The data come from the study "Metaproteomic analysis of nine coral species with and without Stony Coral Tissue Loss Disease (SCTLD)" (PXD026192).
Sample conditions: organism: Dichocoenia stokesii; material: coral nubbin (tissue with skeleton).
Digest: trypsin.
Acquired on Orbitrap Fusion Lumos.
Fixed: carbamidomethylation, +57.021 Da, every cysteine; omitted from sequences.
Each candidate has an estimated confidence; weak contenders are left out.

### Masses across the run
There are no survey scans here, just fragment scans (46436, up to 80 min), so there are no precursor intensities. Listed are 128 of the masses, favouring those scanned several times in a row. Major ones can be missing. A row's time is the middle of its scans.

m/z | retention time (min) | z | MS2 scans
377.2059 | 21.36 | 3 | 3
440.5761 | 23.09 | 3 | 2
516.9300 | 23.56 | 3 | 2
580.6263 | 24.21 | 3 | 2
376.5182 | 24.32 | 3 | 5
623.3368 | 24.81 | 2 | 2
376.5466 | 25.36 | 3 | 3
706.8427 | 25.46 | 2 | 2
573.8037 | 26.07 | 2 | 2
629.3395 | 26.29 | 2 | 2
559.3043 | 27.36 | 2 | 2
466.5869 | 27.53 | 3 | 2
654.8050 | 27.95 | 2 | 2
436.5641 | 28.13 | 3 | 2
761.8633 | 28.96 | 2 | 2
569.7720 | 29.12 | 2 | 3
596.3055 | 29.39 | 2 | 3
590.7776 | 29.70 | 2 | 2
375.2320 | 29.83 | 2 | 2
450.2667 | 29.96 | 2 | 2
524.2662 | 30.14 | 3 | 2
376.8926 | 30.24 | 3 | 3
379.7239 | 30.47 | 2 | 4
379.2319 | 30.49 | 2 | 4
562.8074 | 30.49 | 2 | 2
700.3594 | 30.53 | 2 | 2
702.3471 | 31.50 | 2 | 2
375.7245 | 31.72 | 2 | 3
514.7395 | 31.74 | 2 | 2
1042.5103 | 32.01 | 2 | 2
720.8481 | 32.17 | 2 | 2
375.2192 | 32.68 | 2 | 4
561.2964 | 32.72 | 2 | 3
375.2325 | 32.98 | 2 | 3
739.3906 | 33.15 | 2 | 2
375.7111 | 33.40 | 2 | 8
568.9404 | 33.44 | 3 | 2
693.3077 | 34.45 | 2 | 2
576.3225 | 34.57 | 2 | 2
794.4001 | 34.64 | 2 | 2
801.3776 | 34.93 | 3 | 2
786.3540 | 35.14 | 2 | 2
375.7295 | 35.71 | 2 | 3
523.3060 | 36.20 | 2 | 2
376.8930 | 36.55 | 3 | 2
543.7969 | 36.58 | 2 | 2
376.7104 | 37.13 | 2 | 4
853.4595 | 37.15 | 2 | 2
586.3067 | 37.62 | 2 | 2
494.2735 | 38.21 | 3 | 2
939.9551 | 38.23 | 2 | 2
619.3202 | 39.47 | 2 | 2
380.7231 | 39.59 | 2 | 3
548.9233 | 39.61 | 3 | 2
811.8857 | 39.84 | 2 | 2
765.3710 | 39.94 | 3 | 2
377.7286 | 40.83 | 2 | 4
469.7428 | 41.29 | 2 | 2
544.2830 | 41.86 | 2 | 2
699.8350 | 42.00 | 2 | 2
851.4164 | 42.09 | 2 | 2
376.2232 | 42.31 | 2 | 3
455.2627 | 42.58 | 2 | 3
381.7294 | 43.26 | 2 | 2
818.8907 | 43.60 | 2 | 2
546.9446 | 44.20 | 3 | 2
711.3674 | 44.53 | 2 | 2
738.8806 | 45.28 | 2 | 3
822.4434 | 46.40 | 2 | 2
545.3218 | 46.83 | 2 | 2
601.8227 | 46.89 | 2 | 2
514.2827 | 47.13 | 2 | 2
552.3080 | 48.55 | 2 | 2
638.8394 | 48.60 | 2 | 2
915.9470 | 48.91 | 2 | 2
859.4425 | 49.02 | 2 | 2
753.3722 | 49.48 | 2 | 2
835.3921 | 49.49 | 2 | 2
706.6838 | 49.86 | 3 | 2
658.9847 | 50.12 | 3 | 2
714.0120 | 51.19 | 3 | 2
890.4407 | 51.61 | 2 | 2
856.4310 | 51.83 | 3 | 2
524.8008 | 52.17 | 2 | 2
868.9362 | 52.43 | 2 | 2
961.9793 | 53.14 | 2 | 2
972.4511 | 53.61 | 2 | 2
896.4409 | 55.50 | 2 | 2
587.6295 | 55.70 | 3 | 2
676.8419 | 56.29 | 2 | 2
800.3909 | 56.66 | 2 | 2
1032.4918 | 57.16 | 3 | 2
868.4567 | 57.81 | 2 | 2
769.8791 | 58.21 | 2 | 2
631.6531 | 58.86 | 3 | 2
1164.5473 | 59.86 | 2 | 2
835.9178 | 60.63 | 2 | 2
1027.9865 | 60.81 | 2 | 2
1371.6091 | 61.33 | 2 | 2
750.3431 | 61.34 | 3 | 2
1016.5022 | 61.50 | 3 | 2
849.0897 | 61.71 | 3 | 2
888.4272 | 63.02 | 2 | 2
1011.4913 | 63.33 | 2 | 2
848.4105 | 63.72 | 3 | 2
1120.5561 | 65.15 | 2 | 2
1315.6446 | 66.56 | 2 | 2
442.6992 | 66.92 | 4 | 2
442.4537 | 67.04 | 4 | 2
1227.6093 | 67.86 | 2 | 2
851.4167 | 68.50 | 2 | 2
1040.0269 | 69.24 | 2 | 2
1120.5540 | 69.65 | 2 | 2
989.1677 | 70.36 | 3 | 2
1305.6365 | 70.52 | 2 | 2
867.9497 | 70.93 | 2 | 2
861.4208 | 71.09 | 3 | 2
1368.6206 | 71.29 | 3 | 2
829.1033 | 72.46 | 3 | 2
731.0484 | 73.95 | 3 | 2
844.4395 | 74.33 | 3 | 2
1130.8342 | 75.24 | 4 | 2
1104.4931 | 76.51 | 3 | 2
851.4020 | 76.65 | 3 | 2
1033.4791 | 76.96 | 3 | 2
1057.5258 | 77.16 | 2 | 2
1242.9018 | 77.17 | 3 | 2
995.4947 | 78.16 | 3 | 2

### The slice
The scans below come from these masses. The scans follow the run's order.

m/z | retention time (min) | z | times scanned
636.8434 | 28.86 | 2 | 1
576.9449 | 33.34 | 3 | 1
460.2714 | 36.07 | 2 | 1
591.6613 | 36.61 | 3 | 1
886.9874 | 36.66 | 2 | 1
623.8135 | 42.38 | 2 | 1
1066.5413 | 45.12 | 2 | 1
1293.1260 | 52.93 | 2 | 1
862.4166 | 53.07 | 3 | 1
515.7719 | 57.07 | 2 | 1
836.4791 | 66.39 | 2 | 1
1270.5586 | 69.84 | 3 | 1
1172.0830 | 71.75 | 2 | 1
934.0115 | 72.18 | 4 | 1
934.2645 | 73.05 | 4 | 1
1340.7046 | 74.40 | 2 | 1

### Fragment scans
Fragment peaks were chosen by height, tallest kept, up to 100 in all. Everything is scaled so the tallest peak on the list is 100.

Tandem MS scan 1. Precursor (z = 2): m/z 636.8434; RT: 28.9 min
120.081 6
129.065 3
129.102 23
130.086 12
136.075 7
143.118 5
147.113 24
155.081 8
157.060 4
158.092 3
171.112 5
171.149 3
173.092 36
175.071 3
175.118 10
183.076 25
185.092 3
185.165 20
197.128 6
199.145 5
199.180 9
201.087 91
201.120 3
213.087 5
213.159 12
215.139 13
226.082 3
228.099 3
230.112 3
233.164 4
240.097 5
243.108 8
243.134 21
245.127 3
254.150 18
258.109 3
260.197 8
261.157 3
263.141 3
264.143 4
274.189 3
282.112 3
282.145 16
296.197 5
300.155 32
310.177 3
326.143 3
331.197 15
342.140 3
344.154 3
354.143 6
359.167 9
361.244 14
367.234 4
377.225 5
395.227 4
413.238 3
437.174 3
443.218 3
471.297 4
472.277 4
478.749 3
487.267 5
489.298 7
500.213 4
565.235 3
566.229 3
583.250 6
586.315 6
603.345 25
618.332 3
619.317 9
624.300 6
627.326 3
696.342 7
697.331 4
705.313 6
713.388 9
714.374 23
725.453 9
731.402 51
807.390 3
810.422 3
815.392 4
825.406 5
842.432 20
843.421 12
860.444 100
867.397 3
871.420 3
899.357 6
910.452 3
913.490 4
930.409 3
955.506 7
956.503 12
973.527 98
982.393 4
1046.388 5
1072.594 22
Ranked matches:
1) EAVIEQNQTLK	0.75
Identified fragments: 129.102 -> y1-H2O | 130.086 -> y1-NH3 | 143.118 -> int. AV-CO | 147.113 -> y1 | 171.112 -> int. AV | 173.092 -> a2 | 183.076 -> b2-H2O | 185.165 -> int. VI-CO | 197.128 -> int. TL-H2O | 201.087 -> b2 | 213.159 -> int. VI | 215.139 -> int. TL | 230.112 -> int. QT | 240.097 -> int. EQ-H2O | 243.108 -> int. QN | 243.134 -> int. IE | 258.109 -> int. EQ | 260.197 -> y2 | 282.145 -> b3-H2O | 300.155 -> b3 | 326.143 -> int. NQT-H2O | 344.154 -> int. NQT | 361.244 -> y3 | 395.227 -> b4-H2O | 413.238 -> b4 | 471.297 -> y4-H2O | 472.277 -> y4-NH3 | 478.749 -> y8-NH3 2+ | 487.267 -> y8 2+ | 489.298 -> y4 | 586.315 -> y5-NH3 | 603.345 -> y5 | 713.388 -> y6-H2O | 714.374 -> y6-NH3 | 731.402 -> y6 | 842.432 -> y7-H2O | 843.421 -> y7-NH3 | 860.444 -> y7 | 956.503 -> y8-NH3 | 973.527 -> y8 | 1072.594 -> y9

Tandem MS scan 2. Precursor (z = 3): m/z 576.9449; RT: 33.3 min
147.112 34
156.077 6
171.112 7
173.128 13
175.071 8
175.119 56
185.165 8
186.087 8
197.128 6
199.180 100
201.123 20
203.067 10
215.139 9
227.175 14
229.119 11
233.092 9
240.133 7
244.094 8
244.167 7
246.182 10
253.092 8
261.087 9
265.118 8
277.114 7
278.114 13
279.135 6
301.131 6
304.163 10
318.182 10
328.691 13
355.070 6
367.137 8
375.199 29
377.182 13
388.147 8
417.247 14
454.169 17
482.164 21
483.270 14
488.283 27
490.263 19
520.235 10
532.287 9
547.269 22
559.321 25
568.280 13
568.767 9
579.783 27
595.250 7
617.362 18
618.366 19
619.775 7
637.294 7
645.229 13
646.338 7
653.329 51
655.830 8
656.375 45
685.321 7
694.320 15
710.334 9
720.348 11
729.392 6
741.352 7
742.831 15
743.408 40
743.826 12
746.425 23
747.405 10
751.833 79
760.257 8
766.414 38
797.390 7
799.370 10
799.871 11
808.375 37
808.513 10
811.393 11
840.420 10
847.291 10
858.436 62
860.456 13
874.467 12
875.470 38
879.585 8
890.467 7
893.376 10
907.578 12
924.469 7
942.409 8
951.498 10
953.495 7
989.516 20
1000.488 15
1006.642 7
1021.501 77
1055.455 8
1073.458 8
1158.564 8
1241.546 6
Ranked matches:
1) LIDNDHYDSPAIAER	0.99
Identified fragments: 175.071 -> int. DS-CO | 175.119 -> y1 | 199.180 -> a2 | 201.123 -> int. ID-CO | 203.067 -> int. DS | 227.175 -> b2 | 229.119 -> int. ID | 253.092 -> int. DH | 301.131 -> int. HY | 304.163 -> y2 | 328.691 -> y6 2+ | 367.137 -> int. NDH | 375.199 -> y3 | 482.164 -> int. DNDH | 488.283 -> y4 | 559.321 -> y5 | 579.783 -> y10 2+ | 637.294 -> y11 2+ | 656.375 -> y6 | 694.320 -> y12 2+ | 742.831 -> y13-H2O 2+ | 743.408 -> y7 | 751.833 -> y13 2+ | 799.370 -> y14-H2O 2+ | 799.871 -> y14-H2O 2+ isotope | 808.375 -> y14 2+ | 840.420 -> y8-H2O | 858.436 -> y8 | 1021.501 -> y9 | 1055.455 -> b9-H2O | 1073.458 -> b9 | 1158.564 -> y10 | 1241.546 -> b11

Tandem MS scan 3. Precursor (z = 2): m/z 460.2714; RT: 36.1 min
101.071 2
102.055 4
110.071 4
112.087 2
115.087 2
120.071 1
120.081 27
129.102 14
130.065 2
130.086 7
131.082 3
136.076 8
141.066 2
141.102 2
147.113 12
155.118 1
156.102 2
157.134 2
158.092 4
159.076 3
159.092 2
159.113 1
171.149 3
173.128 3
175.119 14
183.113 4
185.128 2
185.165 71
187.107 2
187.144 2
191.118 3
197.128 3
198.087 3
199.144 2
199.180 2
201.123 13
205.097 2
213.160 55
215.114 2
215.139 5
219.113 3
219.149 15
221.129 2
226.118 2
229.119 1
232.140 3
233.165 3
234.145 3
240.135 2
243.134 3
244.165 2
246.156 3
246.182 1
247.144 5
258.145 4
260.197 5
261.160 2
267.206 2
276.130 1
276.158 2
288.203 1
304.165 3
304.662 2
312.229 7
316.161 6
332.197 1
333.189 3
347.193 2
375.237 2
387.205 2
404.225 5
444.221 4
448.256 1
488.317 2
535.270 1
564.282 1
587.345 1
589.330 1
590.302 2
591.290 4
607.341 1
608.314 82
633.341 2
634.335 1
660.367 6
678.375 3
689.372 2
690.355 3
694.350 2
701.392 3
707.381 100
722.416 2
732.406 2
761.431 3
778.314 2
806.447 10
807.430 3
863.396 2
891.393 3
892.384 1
Ranked matches:
1) IVVFGATGR	0.99
Identified fragments: 112.087 -> imm. R-NH3 | 120.081 -> imm. F | 131.082 -> int. TG-CO | 141.066 -> int. TG-H2O | 158.092 -> y1-NH3 | 159.076 -> int. TG | 171.149 -> int. VV-CO | 175.119 -> y1 | 185.165 -> a2 | 199.144 -> int. VV | 205.097 -> int. FG | 213.160 -> b2 | 215.114 -> y2-NH3 | 219.149 -> int. VF-CO | 232.140 -> y2 | 247.144 -> int. VF | 304.165 -> int. VFG | 304.662 -> y6 2+ | 312.229 -> b3 | 316.161 -> y3-NH3 | 333.189 -> y3 | 404.225 -> y4 | 444.221 -> y5-NH3 | 590.302 -> y6-H2O | 591.290 -> y6-NH3 | 608.314 -> y6 | 689.372 -> y7-H2O | 690.355 -> y7-NH3 | 707.381 -> y7 | 806.447 -> y8

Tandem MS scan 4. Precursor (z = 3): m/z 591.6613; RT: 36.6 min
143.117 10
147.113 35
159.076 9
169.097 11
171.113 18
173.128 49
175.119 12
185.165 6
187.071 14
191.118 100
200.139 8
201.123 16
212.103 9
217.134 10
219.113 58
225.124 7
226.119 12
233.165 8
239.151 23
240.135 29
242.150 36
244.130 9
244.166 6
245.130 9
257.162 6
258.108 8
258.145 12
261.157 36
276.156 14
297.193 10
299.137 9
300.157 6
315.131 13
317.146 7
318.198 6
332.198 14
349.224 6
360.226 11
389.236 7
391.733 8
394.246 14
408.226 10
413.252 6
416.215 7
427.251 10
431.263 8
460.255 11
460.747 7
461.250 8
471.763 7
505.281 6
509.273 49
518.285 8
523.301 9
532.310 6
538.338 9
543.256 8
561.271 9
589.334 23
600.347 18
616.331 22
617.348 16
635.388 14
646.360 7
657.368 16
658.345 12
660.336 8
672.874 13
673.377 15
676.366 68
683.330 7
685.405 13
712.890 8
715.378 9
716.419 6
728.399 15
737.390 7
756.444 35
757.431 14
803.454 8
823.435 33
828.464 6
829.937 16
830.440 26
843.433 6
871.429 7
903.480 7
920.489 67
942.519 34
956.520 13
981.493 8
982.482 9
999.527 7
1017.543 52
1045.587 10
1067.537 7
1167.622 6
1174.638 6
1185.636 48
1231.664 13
Ranked matches:
1) AFIQKPAPPFSGTAVNK	0.99
Identified fragments: 143.117 -> int. AV-CO | 147.113 -> y1 | 159.076 -> int. GT | 169.097 -> int. PA | 171.113 -> int. AV | 191.118 -> a2 | 217.134 -> int. PF-CO | 219.113 -> b2 | 242.150 -> int. IQ | 244.130 -> y2-NH3 | 245.130 -> int. PF | 257.162 -> int. QK | 258.145 -> y5-NH3 2+ | 261.157 -> y2 | 297.193 -> int. KPA | 317.146 -> int. SGTA | 332.198 -> b3 | 360.226 -> y3 | 394.246 -> int. KPAP | 413.252 -> y4-H2O | 427.251 -> b8 2+ | 431.263 -> y4 | 460.255 -> b4 | 460.747 -> y9 2+ | 461.250 -> y9 2+ isotope | 509.273 -> y10 2+ | 532.310 -> y5 | 561.271 -> int. PFSGTA | 589.334 -> y6 | 657.368 -> y13 2+ | 676.366 -> y7 | 685.405 -> b6 | 712.890 -> y14-NH3 2+ | 756.444 -> b7 | 823.435 -> y8 | 920.489 -> y9 | 999.527 -> y10-H2O | 1017.543 -> y10 | 1167.622 -> b11-NH3 | 1185.636 -> y12

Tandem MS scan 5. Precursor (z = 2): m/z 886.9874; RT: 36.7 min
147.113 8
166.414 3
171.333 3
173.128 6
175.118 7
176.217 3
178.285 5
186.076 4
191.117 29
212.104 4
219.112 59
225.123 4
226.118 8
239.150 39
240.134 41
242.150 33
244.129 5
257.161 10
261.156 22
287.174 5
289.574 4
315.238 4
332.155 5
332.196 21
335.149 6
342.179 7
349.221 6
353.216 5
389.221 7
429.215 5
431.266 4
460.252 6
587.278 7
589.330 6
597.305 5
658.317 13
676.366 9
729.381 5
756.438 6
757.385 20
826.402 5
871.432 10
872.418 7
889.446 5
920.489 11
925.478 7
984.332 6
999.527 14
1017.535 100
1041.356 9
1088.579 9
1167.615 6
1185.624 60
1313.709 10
The same neutral mass as scan 4, at another charge and at about the same time. The peaks in common include that scan's b7, y1, y2, y6, y7, y9, y10 and y12.
Ranked matches:
1) AFIQKPAPPFSGTAVNK	0.99
Identified fragments: 147.113 -> y1 | 191.117 -> a2 | 219.112 -> b2 | 242.150 -> int. IQ | 244.129 -> y2-NH3 | 257.161 -> int. QK | 261.156 -> y2 | 332.196 -> b3 | 342.179 -> int. PPF | 389.221 -> int. FIQ | 429.215 -> int. PPFS | 460.252 -> b4 | 587.278 -> int. PPFSGT | 589.330 -> y6 | 597.305 -> int. PAPPFS | 676.366 -> y7 | 756.438 -> b7 | 920.489 -> y9 | 999.527 -> y10-H2O | 1017.535 -> y10 | 1088.579 -> y11 | 1167.615 -> b11-NH3 | 1185.624 -> y12 | 1313.709 -> y13

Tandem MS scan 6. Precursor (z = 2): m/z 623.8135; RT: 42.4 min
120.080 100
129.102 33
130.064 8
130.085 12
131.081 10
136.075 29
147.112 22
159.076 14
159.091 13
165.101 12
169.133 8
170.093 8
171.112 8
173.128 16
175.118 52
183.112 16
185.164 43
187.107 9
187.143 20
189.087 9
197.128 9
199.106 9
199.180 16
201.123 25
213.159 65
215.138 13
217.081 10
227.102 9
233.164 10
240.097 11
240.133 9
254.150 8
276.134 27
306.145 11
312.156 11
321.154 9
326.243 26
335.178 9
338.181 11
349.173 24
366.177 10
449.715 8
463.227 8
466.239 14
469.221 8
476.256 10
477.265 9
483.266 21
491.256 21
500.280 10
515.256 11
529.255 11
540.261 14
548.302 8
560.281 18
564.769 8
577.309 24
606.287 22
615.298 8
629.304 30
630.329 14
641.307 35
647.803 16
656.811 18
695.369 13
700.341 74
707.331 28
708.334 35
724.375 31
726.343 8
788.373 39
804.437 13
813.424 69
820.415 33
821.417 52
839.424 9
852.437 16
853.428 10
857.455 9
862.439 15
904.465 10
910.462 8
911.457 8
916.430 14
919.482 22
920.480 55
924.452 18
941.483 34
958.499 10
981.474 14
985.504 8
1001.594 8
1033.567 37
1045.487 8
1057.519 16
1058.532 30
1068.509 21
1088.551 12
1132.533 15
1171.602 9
Ranked matches:
1) SAFQLAYQYR	0.99
Identified fragments: 120.080 -> imm. F | 131.081 -> a2 | 136.075 -> imm. Y | 159.076 -> b2 | 175.118 -> y1 | 306.145 -> b3 | 321.154 -> y2-NH3 | 338.181 -> y2 | 466.239 -> y3 | 615.298 -> parent-NH3 2+ | 629.304 -> y4 | 700.341 -> y5 | 813.424 -> y6 | 924.452 -> y7-NH3 | 941.483 -> y7 | 1088.551 -> y8

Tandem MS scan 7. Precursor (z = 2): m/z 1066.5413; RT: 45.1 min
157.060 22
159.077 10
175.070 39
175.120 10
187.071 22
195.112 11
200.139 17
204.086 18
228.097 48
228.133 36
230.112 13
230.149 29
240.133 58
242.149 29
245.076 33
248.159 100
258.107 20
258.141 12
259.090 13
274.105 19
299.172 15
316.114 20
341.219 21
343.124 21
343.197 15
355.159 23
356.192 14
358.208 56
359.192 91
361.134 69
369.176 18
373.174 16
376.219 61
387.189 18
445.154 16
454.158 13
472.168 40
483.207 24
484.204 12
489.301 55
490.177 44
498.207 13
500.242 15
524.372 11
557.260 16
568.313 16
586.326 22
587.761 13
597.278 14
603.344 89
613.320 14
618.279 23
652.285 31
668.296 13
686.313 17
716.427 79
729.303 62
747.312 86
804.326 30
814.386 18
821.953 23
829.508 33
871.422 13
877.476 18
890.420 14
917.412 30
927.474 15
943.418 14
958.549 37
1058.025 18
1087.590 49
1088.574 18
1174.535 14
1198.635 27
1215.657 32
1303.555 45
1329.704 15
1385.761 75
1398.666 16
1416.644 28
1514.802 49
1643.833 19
Ranked matches:
1) SSADEKEGLQEEILNLQTK	0.99
Identified fragments: 157.060 -> b2-H2O | 159.077 -> int. SA | 175.070 -> b2 | 187.071 -> int. AD | 200.139 -> int. LN-CO | 228.097 -> b3-H2O | 228.133 -> int. LN | 230.112 -> int. QT | 230.149 -> y2-H2O | 240.133 -> int. EK-H2O | 242.149 -> int. LQ | 245.076 -> int. DE | 248.159 -> y2 | 258.107 -> int. QE | 258.141 -> int. EK | 259.090 -> int. EE | 274.105 -> int. SAD | 299.172 -> int. GLQ | 316.114 -> int. ADE | 341.219 -> int. ILN | 343.124 -> b4-H2O | 343.197 -> int. LQT | 356.192 -> int. NLQ | 358.208 -> y3-H2O | 359.192 -> y3-NH3 | 361.134 -> b4 | 369.176 -> int. EKE-H2O | 376.219 -> y3 | 387.189 -> int. EKE | 472.168 -> b5-H2O | 489.301 -> y4 | 490.177 -> b5 | 586.326 -> y5-NH3 | 587.761 -> b11 2+ | 603.344 -> y5 | 618.279 -> b6 | 652.285 -> b12 2+ | 716.427 -> y6 | 729.303 -> b7-H2O | 747.312 -> b7 | 804.326 -> b8 | 821.953 -> y14 2+ | 829.508 -> y7 | 877.476 -> y15-H2O 2+ | 917.412 -> b9 | 958.549 -> y8 | 1058.025 -> parent-NH3 2+ | 1087.590 -> y9 | 1174.535 -> b11 | 1198.635 -> y10-NH3 | 1215.657 -> y10 | 1303.555 -> b12 | 1385.761 -> y12 | 1416.644 -> b13 | 1514.802 -> y13

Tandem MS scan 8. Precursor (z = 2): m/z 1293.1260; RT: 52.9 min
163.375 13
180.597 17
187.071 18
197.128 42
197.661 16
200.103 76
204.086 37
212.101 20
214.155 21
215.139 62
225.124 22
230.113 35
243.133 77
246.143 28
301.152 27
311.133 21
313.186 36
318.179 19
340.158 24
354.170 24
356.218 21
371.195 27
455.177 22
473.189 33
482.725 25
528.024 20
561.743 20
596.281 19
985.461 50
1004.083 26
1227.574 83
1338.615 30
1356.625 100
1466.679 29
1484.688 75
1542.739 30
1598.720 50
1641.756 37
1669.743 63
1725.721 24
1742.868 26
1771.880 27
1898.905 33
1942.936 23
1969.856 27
Ranked matches:
1) ELDDLNERLEEQGGATQAQIELN	0.90
Identified fragments: 200.103 -> int. QA | 212.101 -> int. TQ-H2O | 215.139 -> a2 | 225.124 -> b2-H2O | 230.113 -> int. TQ | 243.133 -> b2 | 246.143 -> y2 | 301.152 -> int. ATQ | 313.186 -> int. AQI | 356.218 -> int. IEL | 371.195 -> int. QIE | 455.177 -> b4-H2O | 473.189 -> b4 | 985.461 -> b8 | 1227.574 -> b10 | 1338.615 -> b11-H2O | 1356.625 -> b11 | 1466.679 -> b12-H2O | 1484.688 -> b12 | 1598.720 -> b14 | 1669.743 -> b15 | 1898.905 -> b17

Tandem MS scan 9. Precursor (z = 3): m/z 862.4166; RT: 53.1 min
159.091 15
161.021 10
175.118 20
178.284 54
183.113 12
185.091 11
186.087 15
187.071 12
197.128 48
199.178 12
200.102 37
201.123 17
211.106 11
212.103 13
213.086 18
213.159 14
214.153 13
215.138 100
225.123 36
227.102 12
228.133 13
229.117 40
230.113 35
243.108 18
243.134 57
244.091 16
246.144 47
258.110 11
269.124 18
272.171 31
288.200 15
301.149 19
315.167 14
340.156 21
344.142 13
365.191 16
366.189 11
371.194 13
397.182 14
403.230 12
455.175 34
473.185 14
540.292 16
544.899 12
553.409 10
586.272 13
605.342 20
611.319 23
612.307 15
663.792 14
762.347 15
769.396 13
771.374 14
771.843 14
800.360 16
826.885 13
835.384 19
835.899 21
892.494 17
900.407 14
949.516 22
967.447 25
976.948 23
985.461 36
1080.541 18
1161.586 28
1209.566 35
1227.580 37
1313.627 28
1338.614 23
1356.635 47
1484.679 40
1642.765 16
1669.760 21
Same neutral mass as scan 8, in a different charge state and at about the same time. Shared peaks include that scan's b2, b4, b8, b10, b11, b12, b15 and y2.
Ranked matches:
1) ELDDLNERLEEQGGATQAQIELN	0.90
Identified fragments: 186.087 -> int. QG | 200.102 -> int. QA | 212.103 -> int. TQ-H2O | 215.138 -> a2 | 225.123 -> b2-H2O | 228.133 -> y2-H2O | 229.117 -> y2-NH3 | 230.113 -> int. TQ | 243.108 -> int. QGG | 243.134 -> b2 | 244.091 -> int. NE | 246.144 -> y2 | 258.110 -> int. EQ | 301.149 -> int. ATQ | 344.142 -> int. LDD | 371.194 -> int. QIE | 455.175 -> b4-H2O | 473.185 -> b4 | 586.272 -> b5 | 762.347 -> b13-H2O 2+ | 835.384 -> b15 2+ | 967.447 -> b8-H2O | 976.948 -> b18-NH3 2+ | 985.461 -> b8 | 1080.541 -> b9-H2O | 1209.566 -> b10-H2O | 1227.580 -> b10 | 1338.614 -> b11-H2O | 1356.635 -> b11 | 1484.679 -> b12 | 1669.760 -> b15

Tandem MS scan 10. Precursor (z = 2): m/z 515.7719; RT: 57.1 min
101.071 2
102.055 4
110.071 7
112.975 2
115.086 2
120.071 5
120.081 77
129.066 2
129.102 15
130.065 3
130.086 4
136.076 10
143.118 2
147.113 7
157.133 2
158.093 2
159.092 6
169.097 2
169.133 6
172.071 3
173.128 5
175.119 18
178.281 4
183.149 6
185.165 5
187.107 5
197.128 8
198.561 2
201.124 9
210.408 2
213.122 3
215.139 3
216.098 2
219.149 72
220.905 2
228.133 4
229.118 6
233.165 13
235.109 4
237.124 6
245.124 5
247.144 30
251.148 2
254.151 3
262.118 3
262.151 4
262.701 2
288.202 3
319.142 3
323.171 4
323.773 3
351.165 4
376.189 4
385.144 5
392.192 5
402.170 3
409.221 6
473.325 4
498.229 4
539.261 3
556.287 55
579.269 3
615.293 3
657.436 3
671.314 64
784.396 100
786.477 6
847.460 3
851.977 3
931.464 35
Ranked matches: unknown

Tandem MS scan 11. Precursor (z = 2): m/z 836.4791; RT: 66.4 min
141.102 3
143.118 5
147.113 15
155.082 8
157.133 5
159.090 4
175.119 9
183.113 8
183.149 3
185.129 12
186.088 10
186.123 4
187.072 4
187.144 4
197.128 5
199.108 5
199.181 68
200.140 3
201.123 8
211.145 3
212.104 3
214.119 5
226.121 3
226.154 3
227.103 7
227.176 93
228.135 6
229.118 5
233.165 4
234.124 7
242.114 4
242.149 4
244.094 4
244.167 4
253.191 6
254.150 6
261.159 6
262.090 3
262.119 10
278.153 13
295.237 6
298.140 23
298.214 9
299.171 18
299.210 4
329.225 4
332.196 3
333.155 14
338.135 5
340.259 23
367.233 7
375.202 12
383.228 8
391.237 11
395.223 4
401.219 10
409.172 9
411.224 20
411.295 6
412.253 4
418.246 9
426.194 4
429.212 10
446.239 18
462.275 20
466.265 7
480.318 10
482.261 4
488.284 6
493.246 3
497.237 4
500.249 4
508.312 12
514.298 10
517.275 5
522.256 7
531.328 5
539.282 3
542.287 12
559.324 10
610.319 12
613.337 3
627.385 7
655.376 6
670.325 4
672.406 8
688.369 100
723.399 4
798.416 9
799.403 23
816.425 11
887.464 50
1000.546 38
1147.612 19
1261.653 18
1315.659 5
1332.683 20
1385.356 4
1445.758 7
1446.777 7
Ranked matches:
1) ILLANFLAQPEALMK	0.99
Identified fragments: 147.113 -> y1 | 157.133 -> int. LA-CO | 185.129 -> int. LA | 186.088 -> int. AN | 199.108 -> int. PE-CO | 199.181 -> a2 | 227.103 -> int. PE | 227.176 -> b2 | 233.165 -> int. FL-CO | 234.124 -> int. NF-CO | 261.159 -> int. FL | 262.119 -> int. NF | 278.153 -> y2 | 298.140 -> int. PEA | 298.214 -> int. LLA | 299.171 -> int. LAN | 332.196 -> int. FLA | 333.155 -> int. ANF | 340.259 -> b3 | 375.202 -> int. NFL | 391.237 -> y3 | 411.224 -> int. PEAL | 411.295 -> b4 | 412.253 -> int. LLAN | 446.239 -> int. LANF | 462.275 -> y4 | 508.312 -> b5-NH3 | 655.376 -> b6-NH3 | 672.406 -> b6 | 688.369 -> y6 | 723.399 -> y13 2+ | 798.416 -> y7-H2O | 799.403 -> y7-NH3 | 816.425 -> y7 | 887.464 -> y8 | 1000.546 -> y9 | 1147.612 -> y10 | 1261.653 -> y11 | 1315.659 -> y12-NH3 | 1332.683 -> y12

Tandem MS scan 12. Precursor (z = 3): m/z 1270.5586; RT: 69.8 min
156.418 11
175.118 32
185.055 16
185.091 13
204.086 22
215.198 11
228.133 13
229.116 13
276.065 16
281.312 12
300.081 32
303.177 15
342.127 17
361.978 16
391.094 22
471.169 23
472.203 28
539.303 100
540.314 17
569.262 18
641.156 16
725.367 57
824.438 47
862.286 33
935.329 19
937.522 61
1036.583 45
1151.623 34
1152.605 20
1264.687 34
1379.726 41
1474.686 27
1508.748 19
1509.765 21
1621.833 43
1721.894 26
Ranked matches:
1) DCDPSTGEPDEEGYEDEYVLEDIDVLVADHVQR with an M+1 precursor	0.90
Identified fragments: 175.118 -> y1 | 185.091 -> int. PS | 228.133 -> int. VQ | 229.116 -> int. DI | 276.065 -> b2 | 303.177 -> y2 | 342.127 -> int. EPD | 391.094 -> b3 | 471.169 -> int. EPDE | 472.203 -> int. PSTGE | 539.303 -> y4 | 725.367 -> y6 | 824.438 -> y7 | 862.286 -> b8 | 937.522 -> y8 | 1036.583 -> y9 | 1151.623 -> y10 | 1264.687 -> y11 | 1379.726 -> y12 | 1508.748 -> y13 | 1621.833 -> y14

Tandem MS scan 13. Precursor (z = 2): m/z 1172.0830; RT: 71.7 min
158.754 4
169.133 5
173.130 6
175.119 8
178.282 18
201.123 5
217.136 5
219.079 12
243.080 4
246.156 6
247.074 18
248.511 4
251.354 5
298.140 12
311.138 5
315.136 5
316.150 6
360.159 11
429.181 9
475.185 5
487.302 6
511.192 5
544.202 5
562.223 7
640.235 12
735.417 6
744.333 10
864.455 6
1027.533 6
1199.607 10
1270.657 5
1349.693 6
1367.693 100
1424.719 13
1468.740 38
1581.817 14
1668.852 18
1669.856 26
Ranked matches:
1) DMIDSLSLTPATAYETFAAVAR	0.99
Identified fragments: 173.130 -> int. SL-CO | 175.119 -> y1 | 201.123 -> int. SL | 219.079 -> a2 | 246.156 -> y2 | 247.074 -> b2 | 298.140 -> int. IDS-H2O | 316.150 -> int. IDS | 360.159 -> b3 | 475.185 -> b4 | 487.302 -> y5 | 544.202 -> b5-H2O | 562.223 -> b5 | 735.417 -> y7 | 744.333 -> b7-H2O | 864.455 -> y8 | 1027.533 -> y9 | 1199.607 -> y11 | 1270.657 -> y12 | 1349.693 -> y13-H2O | 1367.693 -> y13 | 1468.740 -> y14 | 1581.817 -> y15 | 1668.852 -> y16 | 1669.856 -> y16 isotope

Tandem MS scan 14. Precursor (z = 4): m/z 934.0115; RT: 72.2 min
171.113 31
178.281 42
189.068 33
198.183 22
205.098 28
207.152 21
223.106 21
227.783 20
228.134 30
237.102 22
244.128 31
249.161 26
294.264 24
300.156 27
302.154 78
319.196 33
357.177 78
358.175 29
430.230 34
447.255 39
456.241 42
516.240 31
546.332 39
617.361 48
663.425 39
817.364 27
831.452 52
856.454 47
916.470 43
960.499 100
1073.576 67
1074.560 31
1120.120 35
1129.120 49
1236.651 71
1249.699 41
Ranked matches:
1) MGLVDQLVKPLGPGLKPPAENTLQYLEDVAIQSAK	0.90
Identified fragments: 171.113 -> int. GL | 189.068 -> b2 | 302.154 -> b3 | 357.177 -> int. DQL | 456.241 -> int. LVDQ | 516.240 -> b5 | 546.332 -> y5 | 617.361 -> y6 | 831.452 -> y8 | 856.454 -> b8 | 960.499 -> y9 | 1073.576 -> y10 | 1120.120 -> b22-NH3 2+ | 1236.651 -> y11

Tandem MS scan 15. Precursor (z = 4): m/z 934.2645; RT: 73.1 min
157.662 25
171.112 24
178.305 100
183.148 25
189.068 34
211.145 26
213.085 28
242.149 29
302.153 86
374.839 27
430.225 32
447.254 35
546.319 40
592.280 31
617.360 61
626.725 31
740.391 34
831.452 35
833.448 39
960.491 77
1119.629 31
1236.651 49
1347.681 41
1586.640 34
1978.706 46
Ranked matches:
1) MGLVDQLVKPLGPGLKPPAENTLQYLEDVAIQSAK with an M+1 precursor	0.55
Identified fragments: 171.112 -> int. GL | 183.148 -> int. PL-CO | 189.068 -> b2 | 211.145 -> int. PL | 242.149 -> int. QL | 302.153 -> b3 | 546.319 -> y5 | 617.360 -> y6 | 831.452 -> y8 | 960.491 -> y9 | 1119.629 -> b22-H2O 2+ | 1236.651 -> y11 | 1347.681 -> y12-NH3

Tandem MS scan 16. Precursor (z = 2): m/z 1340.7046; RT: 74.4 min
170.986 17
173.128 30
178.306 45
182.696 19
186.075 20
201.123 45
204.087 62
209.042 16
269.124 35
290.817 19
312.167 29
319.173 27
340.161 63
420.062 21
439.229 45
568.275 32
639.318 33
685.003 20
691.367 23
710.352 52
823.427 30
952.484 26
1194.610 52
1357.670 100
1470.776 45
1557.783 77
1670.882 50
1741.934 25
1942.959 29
Ranked matches:
1) TVVPGGGAVEAALSIYLENFATSLGSR with an M+1 precursor	0.90
Identified fragments: 173.128 -> a2 | 201.123 -> b2 | 269.124 -> int. PGGG | 319.173 -> y3 | 340.161 -> int. PGGGA | 439.229 -> int. PGGGAV | 691.367 -> y7 | 952.484 -> y9 | 1194.610 -> y11 | 1357.670 -> y12 | 1470.776 -> y13 | 1557.783 -> y14 | 1670.882 -> y15 | 1741.934 -> y16

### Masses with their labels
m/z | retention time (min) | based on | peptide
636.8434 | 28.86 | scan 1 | EAVIEQNQTLK (uncertain)
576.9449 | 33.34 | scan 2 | LIDNDHYDSPAIAER
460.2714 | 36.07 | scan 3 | IVVFGATGR
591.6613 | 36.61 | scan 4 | AFIQKPAPPFSGTAVNK
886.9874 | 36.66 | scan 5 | AFIQKPAPPFSGTAVNK
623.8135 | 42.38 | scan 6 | SAFQLAYQYR
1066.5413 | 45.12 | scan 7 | SSADEKEGLQEEILNLQTK
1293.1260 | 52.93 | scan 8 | ELDDLNERLEEQGGATQAQIELN
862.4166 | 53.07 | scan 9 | ELDDLNERLEEQGGATQAQIELN
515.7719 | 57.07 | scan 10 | unknown
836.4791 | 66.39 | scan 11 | ILLANFLAQPEALMK
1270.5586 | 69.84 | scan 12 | DCDPSTGEPDEEGYEDEYVLEDIDVLVADHVQR with an M+1 precursor
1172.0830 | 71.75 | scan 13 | DMIDSLSLTPATAYETFAAVAR
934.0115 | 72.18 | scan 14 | MGLVDQLVKPLGPGLKPPAENTLQYLEDVAIQSAK
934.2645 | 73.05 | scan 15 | MGLVDQLVKPLGPGLKPPAENTLQYLEDVAIQSAK with an M+1 precursor (uncertain)
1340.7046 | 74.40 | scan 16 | TVVPGGGAVEAALSIYLENFATSLGSR with an M+1 precursor